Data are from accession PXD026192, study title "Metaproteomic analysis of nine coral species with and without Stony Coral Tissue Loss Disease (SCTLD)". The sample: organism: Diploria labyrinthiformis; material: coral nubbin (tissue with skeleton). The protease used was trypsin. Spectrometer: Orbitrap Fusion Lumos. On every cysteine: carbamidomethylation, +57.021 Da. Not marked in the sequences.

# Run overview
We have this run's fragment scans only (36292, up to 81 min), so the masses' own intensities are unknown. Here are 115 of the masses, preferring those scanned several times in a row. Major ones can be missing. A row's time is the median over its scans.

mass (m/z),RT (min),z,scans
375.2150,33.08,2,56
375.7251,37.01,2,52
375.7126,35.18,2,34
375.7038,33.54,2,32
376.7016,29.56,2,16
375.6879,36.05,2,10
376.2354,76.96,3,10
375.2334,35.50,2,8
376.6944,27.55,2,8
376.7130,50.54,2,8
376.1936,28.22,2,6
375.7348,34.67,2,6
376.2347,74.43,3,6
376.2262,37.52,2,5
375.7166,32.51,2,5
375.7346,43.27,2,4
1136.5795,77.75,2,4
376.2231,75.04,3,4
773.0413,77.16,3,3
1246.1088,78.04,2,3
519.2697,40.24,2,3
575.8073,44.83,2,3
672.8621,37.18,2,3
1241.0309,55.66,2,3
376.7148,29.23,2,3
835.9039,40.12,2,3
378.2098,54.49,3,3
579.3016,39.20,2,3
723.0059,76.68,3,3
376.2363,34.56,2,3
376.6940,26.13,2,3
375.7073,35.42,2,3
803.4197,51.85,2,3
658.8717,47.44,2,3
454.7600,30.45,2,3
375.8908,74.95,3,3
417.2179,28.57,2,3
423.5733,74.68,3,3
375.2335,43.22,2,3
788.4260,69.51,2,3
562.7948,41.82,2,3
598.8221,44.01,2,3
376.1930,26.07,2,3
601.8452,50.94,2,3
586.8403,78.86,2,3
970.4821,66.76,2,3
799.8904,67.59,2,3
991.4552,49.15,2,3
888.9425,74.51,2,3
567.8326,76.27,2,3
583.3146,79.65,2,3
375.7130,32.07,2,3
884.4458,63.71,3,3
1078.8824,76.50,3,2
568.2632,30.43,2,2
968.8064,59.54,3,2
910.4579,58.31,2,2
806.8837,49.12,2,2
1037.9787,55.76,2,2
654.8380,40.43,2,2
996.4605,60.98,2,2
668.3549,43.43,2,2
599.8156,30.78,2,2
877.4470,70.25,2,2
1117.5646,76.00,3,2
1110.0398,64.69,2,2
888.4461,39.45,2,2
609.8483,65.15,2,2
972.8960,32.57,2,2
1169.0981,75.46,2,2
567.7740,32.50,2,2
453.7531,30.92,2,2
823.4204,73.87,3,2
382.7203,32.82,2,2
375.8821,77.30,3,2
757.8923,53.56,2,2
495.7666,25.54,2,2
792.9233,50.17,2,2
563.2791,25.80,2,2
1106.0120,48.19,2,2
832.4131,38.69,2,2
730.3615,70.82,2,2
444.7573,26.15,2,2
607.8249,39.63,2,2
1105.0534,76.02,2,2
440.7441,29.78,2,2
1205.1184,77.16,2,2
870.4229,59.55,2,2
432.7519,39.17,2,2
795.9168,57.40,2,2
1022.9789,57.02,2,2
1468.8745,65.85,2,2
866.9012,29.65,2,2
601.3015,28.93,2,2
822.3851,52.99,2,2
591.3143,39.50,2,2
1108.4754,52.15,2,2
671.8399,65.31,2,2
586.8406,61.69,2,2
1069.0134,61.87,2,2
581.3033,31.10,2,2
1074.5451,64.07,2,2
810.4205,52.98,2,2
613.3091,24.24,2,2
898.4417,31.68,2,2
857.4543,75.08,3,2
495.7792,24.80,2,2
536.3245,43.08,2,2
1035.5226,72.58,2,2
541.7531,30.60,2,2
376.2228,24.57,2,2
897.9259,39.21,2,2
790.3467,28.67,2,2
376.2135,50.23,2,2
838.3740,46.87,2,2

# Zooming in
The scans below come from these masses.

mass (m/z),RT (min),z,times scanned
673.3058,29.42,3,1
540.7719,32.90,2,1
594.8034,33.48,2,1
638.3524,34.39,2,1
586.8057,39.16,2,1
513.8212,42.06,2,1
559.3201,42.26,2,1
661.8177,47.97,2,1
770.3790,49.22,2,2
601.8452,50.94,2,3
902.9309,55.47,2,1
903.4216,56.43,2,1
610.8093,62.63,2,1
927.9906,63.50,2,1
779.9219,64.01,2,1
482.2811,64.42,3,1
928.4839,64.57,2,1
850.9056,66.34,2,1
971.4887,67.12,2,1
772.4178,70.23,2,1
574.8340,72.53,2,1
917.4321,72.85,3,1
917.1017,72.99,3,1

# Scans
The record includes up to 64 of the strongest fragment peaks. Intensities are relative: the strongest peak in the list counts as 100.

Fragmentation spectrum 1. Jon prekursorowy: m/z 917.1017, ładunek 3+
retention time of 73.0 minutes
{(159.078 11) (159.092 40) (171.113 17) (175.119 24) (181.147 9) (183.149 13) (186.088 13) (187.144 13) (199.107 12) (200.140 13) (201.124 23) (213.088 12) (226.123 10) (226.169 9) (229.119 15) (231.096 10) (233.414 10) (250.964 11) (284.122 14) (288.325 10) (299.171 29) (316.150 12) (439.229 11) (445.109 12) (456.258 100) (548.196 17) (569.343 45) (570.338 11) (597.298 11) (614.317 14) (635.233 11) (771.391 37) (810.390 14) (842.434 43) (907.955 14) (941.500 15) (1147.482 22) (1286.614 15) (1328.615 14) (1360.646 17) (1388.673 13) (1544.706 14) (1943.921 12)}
Possible sequences:
  NALSEVLEEYGSEEEEVASDLPPSR	90%
Peak labels:
159.078  AS internal
171.113  VA internal
175.119  y1
186.088  b2
201.124  LS internal
229.119  EV internal
299.171  b3
316.150  SEV internal
439.229  y4-17
456.258  y4
569.343  y5
597.298  b6-17
614.317  b6
771.391  y7
842.434  y8
941.500  y9
1328.615  y12
1544.706  y14

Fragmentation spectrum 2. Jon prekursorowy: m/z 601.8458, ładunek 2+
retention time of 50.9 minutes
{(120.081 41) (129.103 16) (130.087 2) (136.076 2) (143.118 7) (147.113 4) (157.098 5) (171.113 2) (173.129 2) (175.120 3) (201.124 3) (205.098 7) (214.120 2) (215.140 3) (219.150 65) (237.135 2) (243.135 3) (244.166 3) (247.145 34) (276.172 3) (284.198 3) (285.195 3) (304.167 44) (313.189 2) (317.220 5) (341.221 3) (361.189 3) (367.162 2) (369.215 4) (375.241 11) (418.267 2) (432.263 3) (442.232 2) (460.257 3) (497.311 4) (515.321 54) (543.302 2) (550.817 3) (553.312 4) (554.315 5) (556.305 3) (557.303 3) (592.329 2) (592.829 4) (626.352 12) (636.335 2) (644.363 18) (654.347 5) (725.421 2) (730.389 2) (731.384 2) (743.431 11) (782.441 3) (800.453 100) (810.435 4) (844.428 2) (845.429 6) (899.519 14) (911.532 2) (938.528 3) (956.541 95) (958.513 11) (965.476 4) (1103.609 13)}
Possible sequences:
  VFGVGVEPTGLK	99%
Peak labels:
120.081  imm. F
129.103  y1-18
130.087  y1-17
143.118  GL-28 internal
147.113  y1
157.098  GV internal
171.113  GL internal
205.098  FG internal
214.120  GVG internal
219.150  a2
247.145  b2
276.172  a3
304.167  b3
313.189  GVGV internal
317.220  y3
361.189  FGVG internal
369.215  PTGL internal
418.267  y4
432.263  a5
460.257  b5
497.311  y5-18
515.321  y5
543.302  y11-18^2
626.352  y6-18
644.363  y6
725.421  y7-18
743.431  y7
782.441  y8-18
800.453  y8
899.519  y9
938.528  y10-18
956.541  y10
1103.609  y11

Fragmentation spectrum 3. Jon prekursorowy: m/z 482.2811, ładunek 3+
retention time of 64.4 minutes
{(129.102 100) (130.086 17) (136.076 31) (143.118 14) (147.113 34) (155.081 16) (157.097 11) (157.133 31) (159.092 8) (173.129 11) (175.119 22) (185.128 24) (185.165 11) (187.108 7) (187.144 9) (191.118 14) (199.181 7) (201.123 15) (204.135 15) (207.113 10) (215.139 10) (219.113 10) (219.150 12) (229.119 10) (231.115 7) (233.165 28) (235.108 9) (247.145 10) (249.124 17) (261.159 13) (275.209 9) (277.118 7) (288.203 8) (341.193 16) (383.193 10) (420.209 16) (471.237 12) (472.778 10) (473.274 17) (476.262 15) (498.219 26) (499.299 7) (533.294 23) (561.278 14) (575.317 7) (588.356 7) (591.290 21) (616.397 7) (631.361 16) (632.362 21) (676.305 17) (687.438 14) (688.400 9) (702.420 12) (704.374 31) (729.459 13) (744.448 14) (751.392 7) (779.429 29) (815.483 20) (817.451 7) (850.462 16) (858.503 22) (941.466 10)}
Possible sequences: not identified

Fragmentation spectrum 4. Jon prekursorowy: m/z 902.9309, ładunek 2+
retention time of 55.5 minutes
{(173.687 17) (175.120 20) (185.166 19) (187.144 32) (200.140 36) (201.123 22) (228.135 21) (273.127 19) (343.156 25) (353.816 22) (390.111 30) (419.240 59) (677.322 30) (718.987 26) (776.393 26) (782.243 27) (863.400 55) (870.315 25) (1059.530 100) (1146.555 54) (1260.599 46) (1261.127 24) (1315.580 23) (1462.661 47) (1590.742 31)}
Possible sequences:
  TIQDSNSPVWEEPFR	99%
Peak labels:
175.120  y1
187.144  a2
419.240  y3
677.322  y5
863.400  y6
1059.530  y8
1146.555  y9
1260.599  y10
1462.661  y12
1590.742  y13

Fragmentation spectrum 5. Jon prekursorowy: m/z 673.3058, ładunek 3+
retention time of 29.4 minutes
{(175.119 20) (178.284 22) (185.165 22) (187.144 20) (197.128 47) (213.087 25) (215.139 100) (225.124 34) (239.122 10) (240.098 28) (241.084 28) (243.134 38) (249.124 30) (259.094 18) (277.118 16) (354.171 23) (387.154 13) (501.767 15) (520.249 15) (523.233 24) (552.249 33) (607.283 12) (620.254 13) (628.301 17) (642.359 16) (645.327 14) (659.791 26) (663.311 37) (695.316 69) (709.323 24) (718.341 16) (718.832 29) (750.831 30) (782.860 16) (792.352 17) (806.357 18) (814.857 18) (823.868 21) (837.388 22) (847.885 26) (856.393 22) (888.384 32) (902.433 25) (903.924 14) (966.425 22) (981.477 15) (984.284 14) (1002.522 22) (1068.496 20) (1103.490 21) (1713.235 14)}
Possible sequences:
  ELEEQASQHEQSVNSM[Oxidation]R	99%
Peak labels:
175.119  y1
215.139  a2
225.124  b2-18
241.084  EE-18 internal
243.134  b2
259.094  EE internal
354.171  b3-18
387.154  EEQ internal
520.249  y9-64^2
523.233  y4
552.249  y9^2
645.327  y6-64
659.791  y11^2
663.311  y12-64^2
695.316  y12^2
709.323  y6
750.831  y13-17^2
814.857  y14-18^2
823.868  y14^2
837.388  y7
888.384  y15^2
902.433  y8-64
966.425  y8
1103.490  y9

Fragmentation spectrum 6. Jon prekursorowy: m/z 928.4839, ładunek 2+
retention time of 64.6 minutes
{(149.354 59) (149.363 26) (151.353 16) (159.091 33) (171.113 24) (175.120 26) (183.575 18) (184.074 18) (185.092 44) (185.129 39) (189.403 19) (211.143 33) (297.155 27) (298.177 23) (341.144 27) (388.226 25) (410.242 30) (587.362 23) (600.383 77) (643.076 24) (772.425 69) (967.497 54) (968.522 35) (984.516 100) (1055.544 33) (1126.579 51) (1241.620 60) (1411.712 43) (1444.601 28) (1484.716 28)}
Possible sequences:
  SPLFGIN[Deamidated]AAPDGDGVGVLR	90%
Peak labels:
171.113  GI internal
175.120  y1
185.092  b2
211.143  PL internal
298.177  b3
341.144  APDG internal
600.383  y6
772.425  y8
967.497  y10-17
984.516  y10
1055.544  y11
1126.579  y12
1241.620  y13
1411.712  y15

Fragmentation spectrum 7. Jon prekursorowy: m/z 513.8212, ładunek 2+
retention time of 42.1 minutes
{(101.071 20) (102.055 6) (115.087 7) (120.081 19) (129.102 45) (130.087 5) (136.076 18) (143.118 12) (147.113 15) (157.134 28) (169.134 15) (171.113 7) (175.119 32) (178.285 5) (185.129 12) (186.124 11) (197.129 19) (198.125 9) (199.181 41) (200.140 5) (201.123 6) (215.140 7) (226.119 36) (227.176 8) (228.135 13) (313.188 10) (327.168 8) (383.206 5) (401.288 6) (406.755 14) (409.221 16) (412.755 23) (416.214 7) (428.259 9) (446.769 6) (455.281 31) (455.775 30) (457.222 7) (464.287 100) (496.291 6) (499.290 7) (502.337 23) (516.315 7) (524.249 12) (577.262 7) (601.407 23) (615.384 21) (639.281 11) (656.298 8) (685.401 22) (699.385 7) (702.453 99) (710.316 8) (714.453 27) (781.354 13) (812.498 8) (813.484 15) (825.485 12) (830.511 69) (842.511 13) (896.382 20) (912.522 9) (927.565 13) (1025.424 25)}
Possible sequences:
  VPQTVTLIR	99%
Peak labels:
101.071  imm. Q
169.134  a2
175.119  y1
197.129  b2
198.125  PQ-28 internal
199.181  LI-28 internal
201.123  TV internal
215.140  TL internal
226.119  PQ internal
227.176  LI internal
327.168  PQT internal
401.288  y3
406.755  y7-18^2
455.281  y8-18^2
455.775  y8-17^2
464.287  y8^2
502.337  y4
601.407  y5
702.453  y6
812.498  y7-18
813.484  y7-17
830.511  y7
927.565  y8

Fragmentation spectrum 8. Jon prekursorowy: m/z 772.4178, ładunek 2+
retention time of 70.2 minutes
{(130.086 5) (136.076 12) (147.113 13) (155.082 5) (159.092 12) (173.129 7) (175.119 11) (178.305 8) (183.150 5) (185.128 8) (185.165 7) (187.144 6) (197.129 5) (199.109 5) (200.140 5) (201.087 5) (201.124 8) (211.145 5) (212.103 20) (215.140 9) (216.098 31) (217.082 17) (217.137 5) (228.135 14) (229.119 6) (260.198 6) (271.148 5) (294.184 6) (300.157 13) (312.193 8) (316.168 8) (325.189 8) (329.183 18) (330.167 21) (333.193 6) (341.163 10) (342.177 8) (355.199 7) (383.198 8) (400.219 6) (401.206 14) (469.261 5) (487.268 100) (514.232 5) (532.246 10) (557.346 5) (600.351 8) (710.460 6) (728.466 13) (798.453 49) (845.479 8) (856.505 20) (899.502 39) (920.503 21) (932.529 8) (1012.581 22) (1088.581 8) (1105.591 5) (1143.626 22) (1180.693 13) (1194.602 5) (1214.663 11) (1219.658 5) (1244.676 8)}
Possible sequences:
  TN[Deamidated]LAMITPTLPGWK	98%
Peak labels:
130.086  y1-17
147.113  y1
155.082  PG internal
159.092  imm. W
183.150  LP-28 internal
185.128  LA internal
187.144  IT-28 internal
197.129  IT-18 internal
199.109  TP internal
201.124  N[Deamidated]L-28 internal
211.145  LP internal
215.140  IT internal
217.082  b2
229.119  N[Deamidated]L internal
294.184  ITP-18 internal
300.157  N[Deamidated]LA internal
312.193  ITP internal
316.168  y2-17
330.167  b3
333.193  y2
341.163  PGW internal
383.198  b4-18
401.206  b4
487.268  y4
514.232  b5-18
532.246  b5
600.351  y5
798.453  y7
899.502  y8
1012.581  y9
1143.626  y10
1194.602  b12-17
1214.663  y11

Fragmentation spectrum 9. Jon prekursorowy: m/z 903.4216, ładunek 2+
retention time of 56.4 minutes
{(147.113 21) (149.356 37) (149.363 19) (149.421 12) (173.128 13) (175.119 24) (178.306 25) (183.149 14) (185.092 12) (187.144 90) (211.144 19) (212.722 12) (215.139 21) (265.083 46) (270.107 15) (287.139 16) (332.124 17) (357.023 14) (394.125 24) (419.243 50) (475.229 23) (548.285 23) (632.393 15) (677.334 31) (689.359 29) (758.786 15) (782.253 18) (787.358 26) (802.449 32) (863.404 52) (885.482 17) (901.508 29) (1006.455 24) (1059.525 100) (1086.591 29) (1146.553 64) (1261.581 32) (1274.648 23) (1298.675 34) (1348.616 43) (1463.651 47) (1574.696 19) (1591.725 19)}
Against scan 4, this peptide measures about 0.98 Da heavier. Shared peaks include scan 4's y1, y3, y5, y6, y8 and y9. Shifted by that mass: scan 4's y10 to 1261.581, y12 to 1463.651, y13 to 1591.725.
Possible sequences:
  TIQDSN[Deamidated]SPVWEEPFR	99%
Peak labels:
175.119  y1
185.092  SP internal
187.144  a2
215.139  b2
419.243  y3
548.285  y4
677.334  y5
787.358  y13-18^2
863.404  y6
1059.525  y8
1146.553  y9
1261.581  y10
1348.616  y11
1463.651  y12
1574.696  y13-17
1591.725  y13

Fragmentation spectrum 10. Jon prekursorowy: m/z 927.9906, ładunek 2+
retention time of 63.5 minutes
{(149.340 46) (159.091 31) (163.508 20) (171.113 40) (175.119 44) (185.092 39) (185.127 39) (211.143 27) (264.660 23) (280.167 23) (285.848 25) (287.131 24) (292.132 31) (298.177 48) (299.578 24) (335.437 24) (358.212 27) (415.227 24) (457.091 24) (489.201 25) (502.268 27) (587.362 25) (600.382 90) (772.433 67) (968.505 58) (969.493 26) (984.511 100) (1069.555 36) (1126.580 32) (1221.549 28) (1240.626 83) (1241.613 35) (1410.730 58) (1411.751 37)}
Against scan 6, the neutral mass is about 0.99 Da lighter. The peaks in common include that scan's b2, b3, y1, y6, y8, y10 and y12. Shifted by that mass: scan 6's y13 to 1240.626, y15 to 1410.730.
Possible sequences:
  SPLFGINAAPDGDGVGVLR	99%
Peak labels:
171.113  GI internal
175.119  y1
185.092  b2
211.143  PL internal
280.167  b3-18
298.177  b3
358.212  PLF internal
502.268  b5
600.382  y6
772.433  y8
984.511  y10
1126.580  y12
1240.626  y13
1410.730  y15

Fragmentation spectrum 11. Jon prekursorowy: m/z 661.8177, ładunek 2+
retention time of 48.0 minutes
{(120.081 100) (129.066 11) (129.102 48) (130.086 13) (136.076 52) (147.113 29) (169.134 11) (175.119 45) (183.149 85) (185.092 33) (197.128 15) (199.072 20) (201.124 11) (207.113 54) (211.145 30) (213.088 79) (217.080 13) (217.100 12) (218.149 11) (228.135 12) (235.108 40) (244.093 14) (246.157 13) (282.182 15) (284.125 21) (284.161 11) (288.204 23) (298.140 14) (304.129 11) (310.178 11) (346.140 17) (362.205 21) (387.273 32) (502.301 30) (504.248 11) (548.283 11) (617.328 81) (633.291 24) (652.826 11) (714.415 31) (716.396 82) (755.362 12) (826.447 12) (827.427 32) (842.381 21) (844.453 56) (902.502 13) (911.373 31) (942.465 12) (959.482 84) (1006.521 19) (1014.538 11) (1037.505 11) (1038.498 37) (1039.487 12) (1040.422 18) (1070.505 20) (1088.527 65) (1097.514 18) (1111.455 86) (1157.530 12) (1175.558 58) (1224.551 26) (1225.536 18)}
Possible sequences:
  FSEDQVDDVLR	99%
Peak labels:
120.081  imm. F
175.119  y1
207.113  a2
217.100  b2-18
228.135  QV internal
235.108  b2
244.093  DQ internal
288.204  y2
346.140  b3-18
387.273  y3
502.301  y4
617.328  y5
716.396  y6
826.447  y7-18
827.427  y7-17
844.453  y7
959.482  y8
1070.505  y9-18
1088.527  y9
1175.558  y10

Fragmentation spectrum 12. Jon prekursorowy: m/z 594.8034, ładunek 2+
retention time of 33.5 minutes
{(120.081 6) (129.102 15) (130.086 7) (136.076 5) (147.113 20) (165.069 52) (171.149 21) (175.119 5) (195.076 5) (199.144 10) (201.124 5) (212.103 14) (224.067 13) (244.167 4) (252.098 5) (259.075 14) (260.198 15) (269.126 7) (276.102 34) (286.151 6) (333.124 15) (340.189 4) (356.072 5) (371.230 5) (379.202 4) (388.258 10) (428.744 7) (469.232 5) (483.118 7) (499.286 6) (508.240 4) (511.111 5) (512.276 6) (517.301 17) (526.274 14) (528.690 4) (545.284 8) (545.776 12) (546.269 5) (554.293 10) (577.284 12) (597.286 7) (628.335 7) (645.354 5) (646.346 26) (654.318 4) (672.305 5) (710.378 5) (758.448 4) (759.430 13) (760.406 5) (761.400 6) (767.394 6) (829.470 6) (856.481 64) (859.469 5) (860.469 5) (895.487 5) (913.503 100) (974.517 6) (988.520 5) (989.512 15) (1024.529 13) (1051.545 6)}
Possible sequences:
  M[Oxidation]QGPLEEQLK	99%
Peak labels:
129.102  y1-18
130.086  y1-17
147.113  y1
212.103  b2-64
259.075  b2-17
260.198  y2
269.126  b3-64
276.102  b2
333.124  b3
340.189  PLE internal
371.230  y3-17
388.258  y3
428.744  y7^2
469.232  PLEE internal
499.286  y4-18
512.276  y9-18^2
517.301  y4
597.286  PLEEQ internal
628.335  y5-18
646.346  y5
672.305  b6
710.378  PLEEQL internal
759.430  y6
856.481  y7
895.487  y8-18
913.503  y8
1024.529  y9-17

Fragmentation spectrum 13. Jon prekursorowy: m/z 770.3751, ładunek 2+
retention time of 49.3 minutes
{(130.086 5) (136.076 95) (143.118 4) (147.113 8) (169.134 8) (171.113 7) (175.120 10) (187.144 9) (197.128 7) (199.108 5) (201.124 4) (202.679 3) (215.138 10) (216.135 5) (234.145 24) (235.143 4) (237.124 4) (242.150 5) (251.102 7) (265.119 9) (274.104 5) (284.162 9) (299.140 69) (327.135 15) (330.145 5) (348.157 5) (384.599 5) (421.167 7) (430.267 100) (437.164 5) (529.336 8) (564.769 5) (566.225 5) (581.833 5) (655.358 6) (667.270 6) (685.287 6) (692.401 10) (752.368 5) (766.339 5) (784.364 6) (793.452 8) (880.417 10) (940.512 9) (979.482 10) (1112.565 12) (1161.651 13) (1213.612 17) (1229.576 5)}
Possible sequences:
  YYTGDFTYVPVSK	99%
Peak labels:
130.086  y1-17
136.076  imm. Y
147.113  y1
169.134  VP-28 internal
197.128  VP internal
216.135  y2-18
234.145  y2
237.124  YT-28 internal
265.119  YT internal
274.104  TGD internal
284.162  PVS internal
299.140  a2
327.135  b2
430.267  y4
529.336  y5
692.401  y6
793.452  y7
940.512  y8
1112.565  y10
1213.612  y11

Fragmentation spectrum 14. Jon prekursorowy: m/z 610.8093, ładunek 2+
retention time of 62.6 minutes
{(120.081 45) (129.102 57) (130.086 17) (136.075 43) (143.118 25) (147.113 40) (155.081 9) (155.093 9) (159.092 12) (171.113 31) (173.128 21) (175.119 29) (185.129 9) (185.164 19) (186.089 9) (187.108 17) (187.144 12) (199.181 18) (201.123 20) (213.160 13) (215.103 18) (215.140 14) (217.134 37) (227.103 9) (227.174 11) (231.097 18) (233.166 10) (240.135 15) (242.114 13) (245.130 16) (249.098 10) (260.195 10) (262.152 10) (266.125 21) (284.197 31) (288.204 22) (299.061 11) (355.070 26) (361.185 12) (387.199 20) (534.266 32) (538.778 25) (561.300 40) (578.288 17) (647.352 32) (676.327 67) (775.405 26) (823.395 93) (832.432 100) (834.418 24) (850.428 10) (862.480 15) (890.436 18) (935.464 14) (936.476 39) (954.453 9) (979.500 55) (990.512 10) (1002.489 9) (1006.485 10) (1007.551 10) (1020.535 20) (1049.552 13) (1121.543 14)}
Possible sequences:
  SGPFGQLFRPD	50%
  SGPFGQIFRPD	50%
These differ only by I and L, which have the same mass.
Peak labels, assuming the first:
120.081  imm. F
231.097  y2
242.114  b3
387.199  y3
534.266  y4
538.778  y9^2
647.352  y5
775.405  y6
832.432  y7
834.418  b8
979.500  y8
990.512  b9

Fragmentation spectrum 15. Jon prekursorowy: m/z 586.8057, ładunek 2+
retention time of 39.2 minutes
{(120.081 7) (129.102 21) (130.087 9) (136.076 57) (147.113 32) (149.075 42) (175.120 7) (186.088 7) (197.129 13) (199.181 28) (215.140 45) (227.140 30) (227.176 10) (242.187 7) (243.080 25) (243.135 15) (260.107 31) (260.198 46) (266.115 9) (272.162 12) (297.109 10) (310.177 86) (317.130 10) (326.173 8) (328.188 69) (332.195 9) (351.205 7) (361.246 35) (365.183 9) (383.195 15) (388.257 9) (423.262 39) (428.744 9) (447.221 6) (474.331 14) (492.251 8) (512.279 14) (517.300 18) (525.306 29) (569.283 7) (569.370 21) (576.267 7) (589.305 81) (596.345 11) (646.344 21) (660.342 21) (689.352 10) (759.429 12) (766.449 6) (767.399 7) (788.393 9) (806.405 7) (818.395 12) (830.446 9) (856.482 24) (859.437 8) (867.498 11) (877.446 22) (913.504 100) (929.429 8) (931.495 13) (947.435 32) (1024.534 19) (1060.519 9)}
Compared with scan 12, the neutral mass is about 16.00 Da lighter. Recurring here: that scan's y2, y3, y4, y5, y6, y7, y7^2 and y8. Shifted by that mass: scan 12's b2 to 260.107, b3 to 317.130.
Possible sequences:
  MQGPLEEQLK	99%
Peak labels:
129.102  y1-18
130.087  y1-17
147.113  y1
242.187  y2-18
243.080  b2-17
260.107  b2
260.198  y2
317.130  b3
388.257  y3
428.744  y7^2
512.279  y9-18^2
517.300  y4
646.344  y5
759.429  y6
856.482  y7
913.504  y8
1024.534  y9-17

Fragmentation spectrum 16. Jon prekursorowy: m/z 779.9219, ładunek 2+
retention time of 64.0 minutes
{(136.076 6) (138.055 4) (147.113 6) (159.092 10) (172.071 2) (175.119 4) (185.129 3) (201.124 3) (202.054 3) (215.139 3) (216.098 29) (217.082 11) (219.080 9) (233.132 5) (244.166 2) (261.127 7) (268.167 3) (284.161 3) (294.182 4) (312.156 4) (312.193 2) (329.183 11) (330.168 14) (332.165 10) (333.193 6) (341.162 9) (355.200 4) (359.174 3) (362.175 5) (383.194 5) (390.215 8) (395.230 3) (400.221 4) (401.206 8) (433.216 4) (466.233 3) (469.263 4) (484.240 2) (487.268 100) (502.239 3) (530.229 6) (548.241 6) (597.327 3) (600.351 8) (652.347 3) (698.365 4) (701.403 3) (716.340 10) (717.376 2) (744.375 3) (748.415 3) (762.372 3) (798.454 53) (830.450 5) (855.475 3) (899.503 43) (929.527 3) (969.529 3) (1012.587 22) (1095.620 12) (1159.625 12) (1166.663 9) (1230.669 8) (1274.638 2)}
Against scan 8, the neutral mass is about 15.01 Da heavier. The peaks in common include scan 8's y1, y2, y4, y5, y7, y8 and y9.
Possible sequences:
  TNLAM[Oxidation]ITPTLPGWK	99%
Peak labels:
147.113  y1
159.092  imm. W
185.129  LA internal
215.139  IT internal
216.098  b2
219.080  AM[Oxidation] internal
233.132  M[Oxidation]I-28 internal
261.127  M[Oxidation]I internal
268.167  LPG internal
294.182  ITP-18 internal
312.156  b3-17
312.193  ITP internal
329.183  b3
332.165  LAM[Oxidation] internal
333.193  y2
341.162  PGW internal
362.175  M[Oxidation]IT internal
383.194  b4-17
390.215  y3
400.221  b4
433.216  AM[Oxidation]IT internal
487.268  y4
530.229  b5-17
600.351  y5
652.347  PTLPGW internal
701.403  y6
798.454  y7
899.503  y8
1012.587  y9
1095.620  y10-64
1159.625  y10
1166.663  y11-64
1230.669  y11

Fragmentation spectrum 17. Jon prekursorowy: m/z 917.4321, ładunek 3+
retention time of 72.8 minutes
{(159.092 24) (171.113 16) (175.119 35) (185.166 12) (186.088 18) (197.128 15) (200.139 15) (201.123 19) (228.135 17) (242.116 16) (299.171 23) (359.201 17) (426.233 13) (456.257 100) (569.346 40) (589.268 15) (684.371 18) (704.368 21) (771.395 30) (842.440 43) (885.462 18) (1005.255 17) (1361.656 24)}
Possible sequences:
  NALSEVLEEYGSEEEEVASDLPPSR with an M+1 precursor	90%
Peak labels:
171.113  VA internal
175.119  y1
186.088  b2
201.123  LS internal
299.171  b3
359.201  y3
456.257  y4
569.346  y5
684.371  y6
771.395  y7
842.440  y8

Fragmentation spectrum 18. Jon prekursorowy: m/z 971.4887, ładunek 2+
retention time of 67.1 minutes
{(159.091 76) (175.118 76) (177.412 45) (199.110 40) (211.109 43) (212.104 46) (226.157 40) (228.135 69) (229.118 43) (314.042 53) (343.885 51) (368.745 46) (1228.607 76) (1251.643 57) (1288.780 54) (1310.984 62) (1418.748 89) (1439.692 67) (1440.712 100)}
Possible sequences: unassigned

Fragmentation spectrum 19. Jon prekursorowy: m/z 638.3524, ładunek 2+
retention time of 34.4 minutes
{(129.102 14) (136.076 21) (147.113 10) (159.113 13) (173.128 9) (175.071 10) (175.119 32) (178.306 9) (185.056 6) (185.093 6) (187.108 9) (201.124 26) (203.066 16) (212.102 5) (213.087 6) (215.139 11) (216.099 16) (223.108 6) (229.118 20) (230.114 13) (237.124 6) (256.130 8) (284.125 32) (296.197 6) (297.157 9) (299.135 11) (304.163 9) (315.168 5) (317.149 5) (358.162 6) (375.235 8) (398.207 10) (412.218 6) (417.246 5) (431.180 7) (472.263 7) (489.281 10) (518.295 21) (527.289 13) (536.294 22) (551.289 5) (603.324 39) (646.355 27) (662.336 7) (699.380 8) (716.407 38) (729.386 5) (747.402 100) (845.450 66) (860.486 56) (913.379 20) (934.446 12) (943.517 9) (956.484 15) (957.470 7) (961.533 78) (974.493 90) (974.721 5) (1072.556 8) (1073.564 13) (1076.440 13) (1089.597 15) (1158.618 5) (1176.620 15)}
Possible sequences:
  VSQTLTQTIER	99%
Peak labels:
159.113  a2
175.119  y1
187.108  b2
212.102  QT-18 internal
215.139  TL internal
216.099  SQ internal
230.114  QT internal
297.157  b3-18
299.135  SQT-18 internal
304.163  y2
315.168  b3
317.149  SQT internal
398.207  b4-18
417.246  y3
472.263  y8-18^2
518.295  y4
536.294  y9-18^2
646.355  y5
729.386  y6-18
747.402  y6
860.486  y7
943.517  y8-18
961.533  y8
1072.556  y9-17
1089.597  y9
1158.618  y10-18
1176.620  y10

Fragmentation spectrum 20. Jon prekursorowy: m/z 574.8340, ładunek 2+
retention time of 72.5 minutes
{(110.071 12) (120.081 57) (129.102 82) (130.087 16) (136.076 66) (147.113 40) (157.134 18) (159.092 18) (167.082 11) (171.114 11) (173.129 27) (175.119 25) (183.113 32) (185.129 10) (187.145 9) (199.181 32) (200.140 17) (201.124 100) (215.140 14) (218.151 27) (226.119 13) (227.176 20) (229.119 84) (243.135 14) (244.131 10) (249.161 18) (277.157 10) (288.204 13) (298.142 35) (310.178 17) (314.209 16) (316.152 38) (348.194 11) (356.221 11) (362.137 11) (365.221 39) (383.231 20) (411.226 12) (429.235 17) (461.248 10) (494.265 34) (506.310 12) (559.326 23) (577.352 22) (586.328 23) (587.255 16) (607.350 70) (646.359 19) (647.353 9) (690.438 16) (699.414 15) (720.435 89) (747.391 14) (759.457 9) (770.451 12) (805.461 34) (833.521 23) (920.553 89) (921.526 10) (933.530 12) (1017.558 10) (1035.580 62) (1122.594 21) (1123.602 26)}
Possible sequences:
  LDSLLLEFAK	99%
Peak labels:
120.081  imm. F
129.102  y1-18
130.087  y1-17
147.113  y1
199.181  LL-28 internal
200.140  y2-18
201.124  a2
215.140  LE-28 internal
218.151  y2
227.176  LL internal
229.119  b2
243.135  LE internal
298.142  b3-18
314.209  SLL internal
316.152  b3
348.194  y3-17
356.221  LLE internal
365.221  y3
411.226  b4-18
429.235  b4
494.265  y4
607.350  y5
720.435  y6
833.521  y7
920.553  y8
1035.580  y9

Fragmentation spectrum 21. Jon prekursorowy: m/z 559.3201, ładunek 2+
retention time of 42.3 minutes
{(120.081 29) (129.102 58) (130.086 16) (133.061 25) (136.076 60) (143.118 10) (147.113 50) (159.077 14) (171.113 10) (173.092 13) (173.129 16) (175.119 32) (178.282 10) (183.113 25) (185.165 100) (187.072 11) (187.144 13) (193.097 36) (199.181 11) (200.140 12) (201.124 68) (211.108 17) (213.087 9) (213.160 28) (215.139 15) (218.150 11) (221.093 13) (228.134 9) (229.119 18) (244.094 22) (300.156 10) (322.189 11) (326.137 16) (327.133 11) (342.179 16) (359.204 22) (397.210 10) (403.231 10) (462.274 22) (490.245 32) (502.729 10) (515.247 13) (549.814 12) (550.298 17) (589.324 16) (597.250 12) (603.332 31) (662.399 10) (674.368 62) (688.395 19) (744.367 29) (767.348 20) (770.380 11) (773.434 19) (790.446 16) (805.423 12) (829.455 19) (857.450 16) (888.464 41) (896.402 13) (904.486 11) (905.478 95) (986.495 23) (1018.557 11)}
Possible sequences:
  VIDQTVALMK	99%
Peak labels:
129.102  y1-18
130.086  y1-17
147.113  y1
185.165  a2
213.160  b2
462.274  y4
662.399  y6
790.446  y7
905.478  y8
1018.557  y9

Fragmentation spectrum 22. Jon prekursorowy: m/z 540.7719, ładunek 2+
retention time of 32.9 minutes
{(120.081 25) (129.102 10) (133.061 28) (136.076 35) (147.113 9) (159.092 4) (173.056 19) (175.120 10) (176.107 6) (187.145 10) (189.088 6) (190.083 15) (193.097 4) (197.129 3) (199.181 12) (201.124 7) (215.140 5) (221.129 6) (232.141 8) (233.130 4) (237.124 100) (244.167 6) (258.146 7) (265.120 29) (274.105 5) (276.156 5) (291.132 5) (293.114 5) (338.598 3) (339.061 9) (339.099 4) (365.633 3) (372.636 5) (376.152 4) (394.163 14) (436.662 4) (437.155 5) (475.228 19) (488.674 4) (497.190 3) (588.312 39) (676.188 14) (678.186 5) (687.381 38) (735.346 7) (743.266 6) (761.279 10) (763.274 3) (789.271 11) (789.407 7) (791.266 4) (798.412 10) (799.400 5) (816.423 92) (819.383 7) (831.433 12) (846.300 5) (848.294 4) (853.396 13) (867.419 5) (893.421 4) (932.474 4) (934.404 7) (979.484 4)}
Possible sequences:
  TYEVLNEGR	99%
Peak labels:
136.076  imm. Y
175.120  y1
232.141  y2
237.124  a2
265.120  b2
293.114  YE internal
376.152  b3-18
394.163  b3
475.228  y4
588.312  y5
687.381  y6
798.412  y7-18
799.400  y7-17
816.423  y7
979.484  y8

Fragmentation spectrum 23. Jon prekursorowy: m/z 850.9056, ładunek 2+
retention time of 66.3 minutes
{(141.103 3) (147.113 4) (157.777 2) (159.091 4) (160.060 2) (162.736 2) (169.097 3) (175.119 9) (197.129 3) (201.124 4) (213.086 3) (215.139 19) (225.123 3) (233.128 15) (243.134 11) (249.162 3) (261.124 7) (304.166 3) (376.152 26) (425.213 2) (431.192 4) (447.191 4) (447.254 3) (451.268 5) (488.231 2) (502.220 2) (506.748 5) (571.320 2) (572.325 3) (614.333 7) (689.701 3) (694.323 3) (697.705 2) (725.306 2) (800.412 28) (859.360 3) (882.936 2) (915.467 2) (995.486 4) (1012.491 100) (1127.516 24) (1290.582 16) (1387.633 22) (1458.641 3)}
Possible sequences:
  ELAPYDPDWYYIR	99%
Peak labels:
141.103  AP-28 internal
159.091  imm. W
169.097  AP internal
175.119  y1
213.086  DP internal
215.139  a2
225.123  b2-18
233.128  PY-28 internal
243.134  b2
261.124  PY internal
376.152  PYD internal
447.191  APYD internal
451.268  y3
506.748  y7^2
614.333  y4
694.323  y10^2
800.412  y5
1012.491  y7
1127.516  y8
1290.582  y9
1387.633  y10

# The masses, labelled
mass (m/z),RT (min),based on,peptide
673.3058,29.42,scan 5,ELEEQASQHEQSVNSM[Oxidation]R
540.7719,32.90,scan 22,TYEVLNEGR
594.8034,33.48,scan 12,M[Oxidation]QGPLEEQLK
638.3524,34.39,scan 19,VSQTLTQTIER
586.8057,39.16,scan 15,MQGPLEEQLK
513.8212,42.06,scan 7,VPQTVTLIR
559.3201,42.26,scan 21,VIDQTVALMK
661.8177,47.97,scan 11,FSEDQVDDVLR
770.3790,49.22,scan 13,YYTGDFTYVPVSK
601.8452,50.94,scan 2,VFGVGVEPTGLK
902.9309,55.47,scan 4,TIQDSNSPVWEEPFR
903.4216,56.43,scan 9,TIQDSN[Deamidated]SPVWEEPFR
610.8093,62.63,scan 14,SGPFGQLFRPD (I or L uncertain)
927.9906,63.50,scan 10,SPLFGINAAPDGDGVGVLR
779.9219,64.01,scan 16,TNLAM[Oxidation]ITPTLPGWK
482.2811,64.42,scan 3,unknown
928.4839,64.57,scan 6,SPLFGIN[Deamidated]AAPDGDGVGVLR
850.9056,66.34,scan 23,ELAPYDPDWYYIR
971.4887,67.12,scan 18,unknown
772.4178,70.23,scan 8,TN[Deamidated]LAMITPTLPGWK
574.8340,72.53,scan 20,LDSLLLEFAK
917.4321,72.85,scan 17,NALSEVLEEYGSEEEEVASDLPPSR with an M+1 precursor
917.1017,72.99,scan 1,NALSEVLEEYGSEEEEVASDLPPSR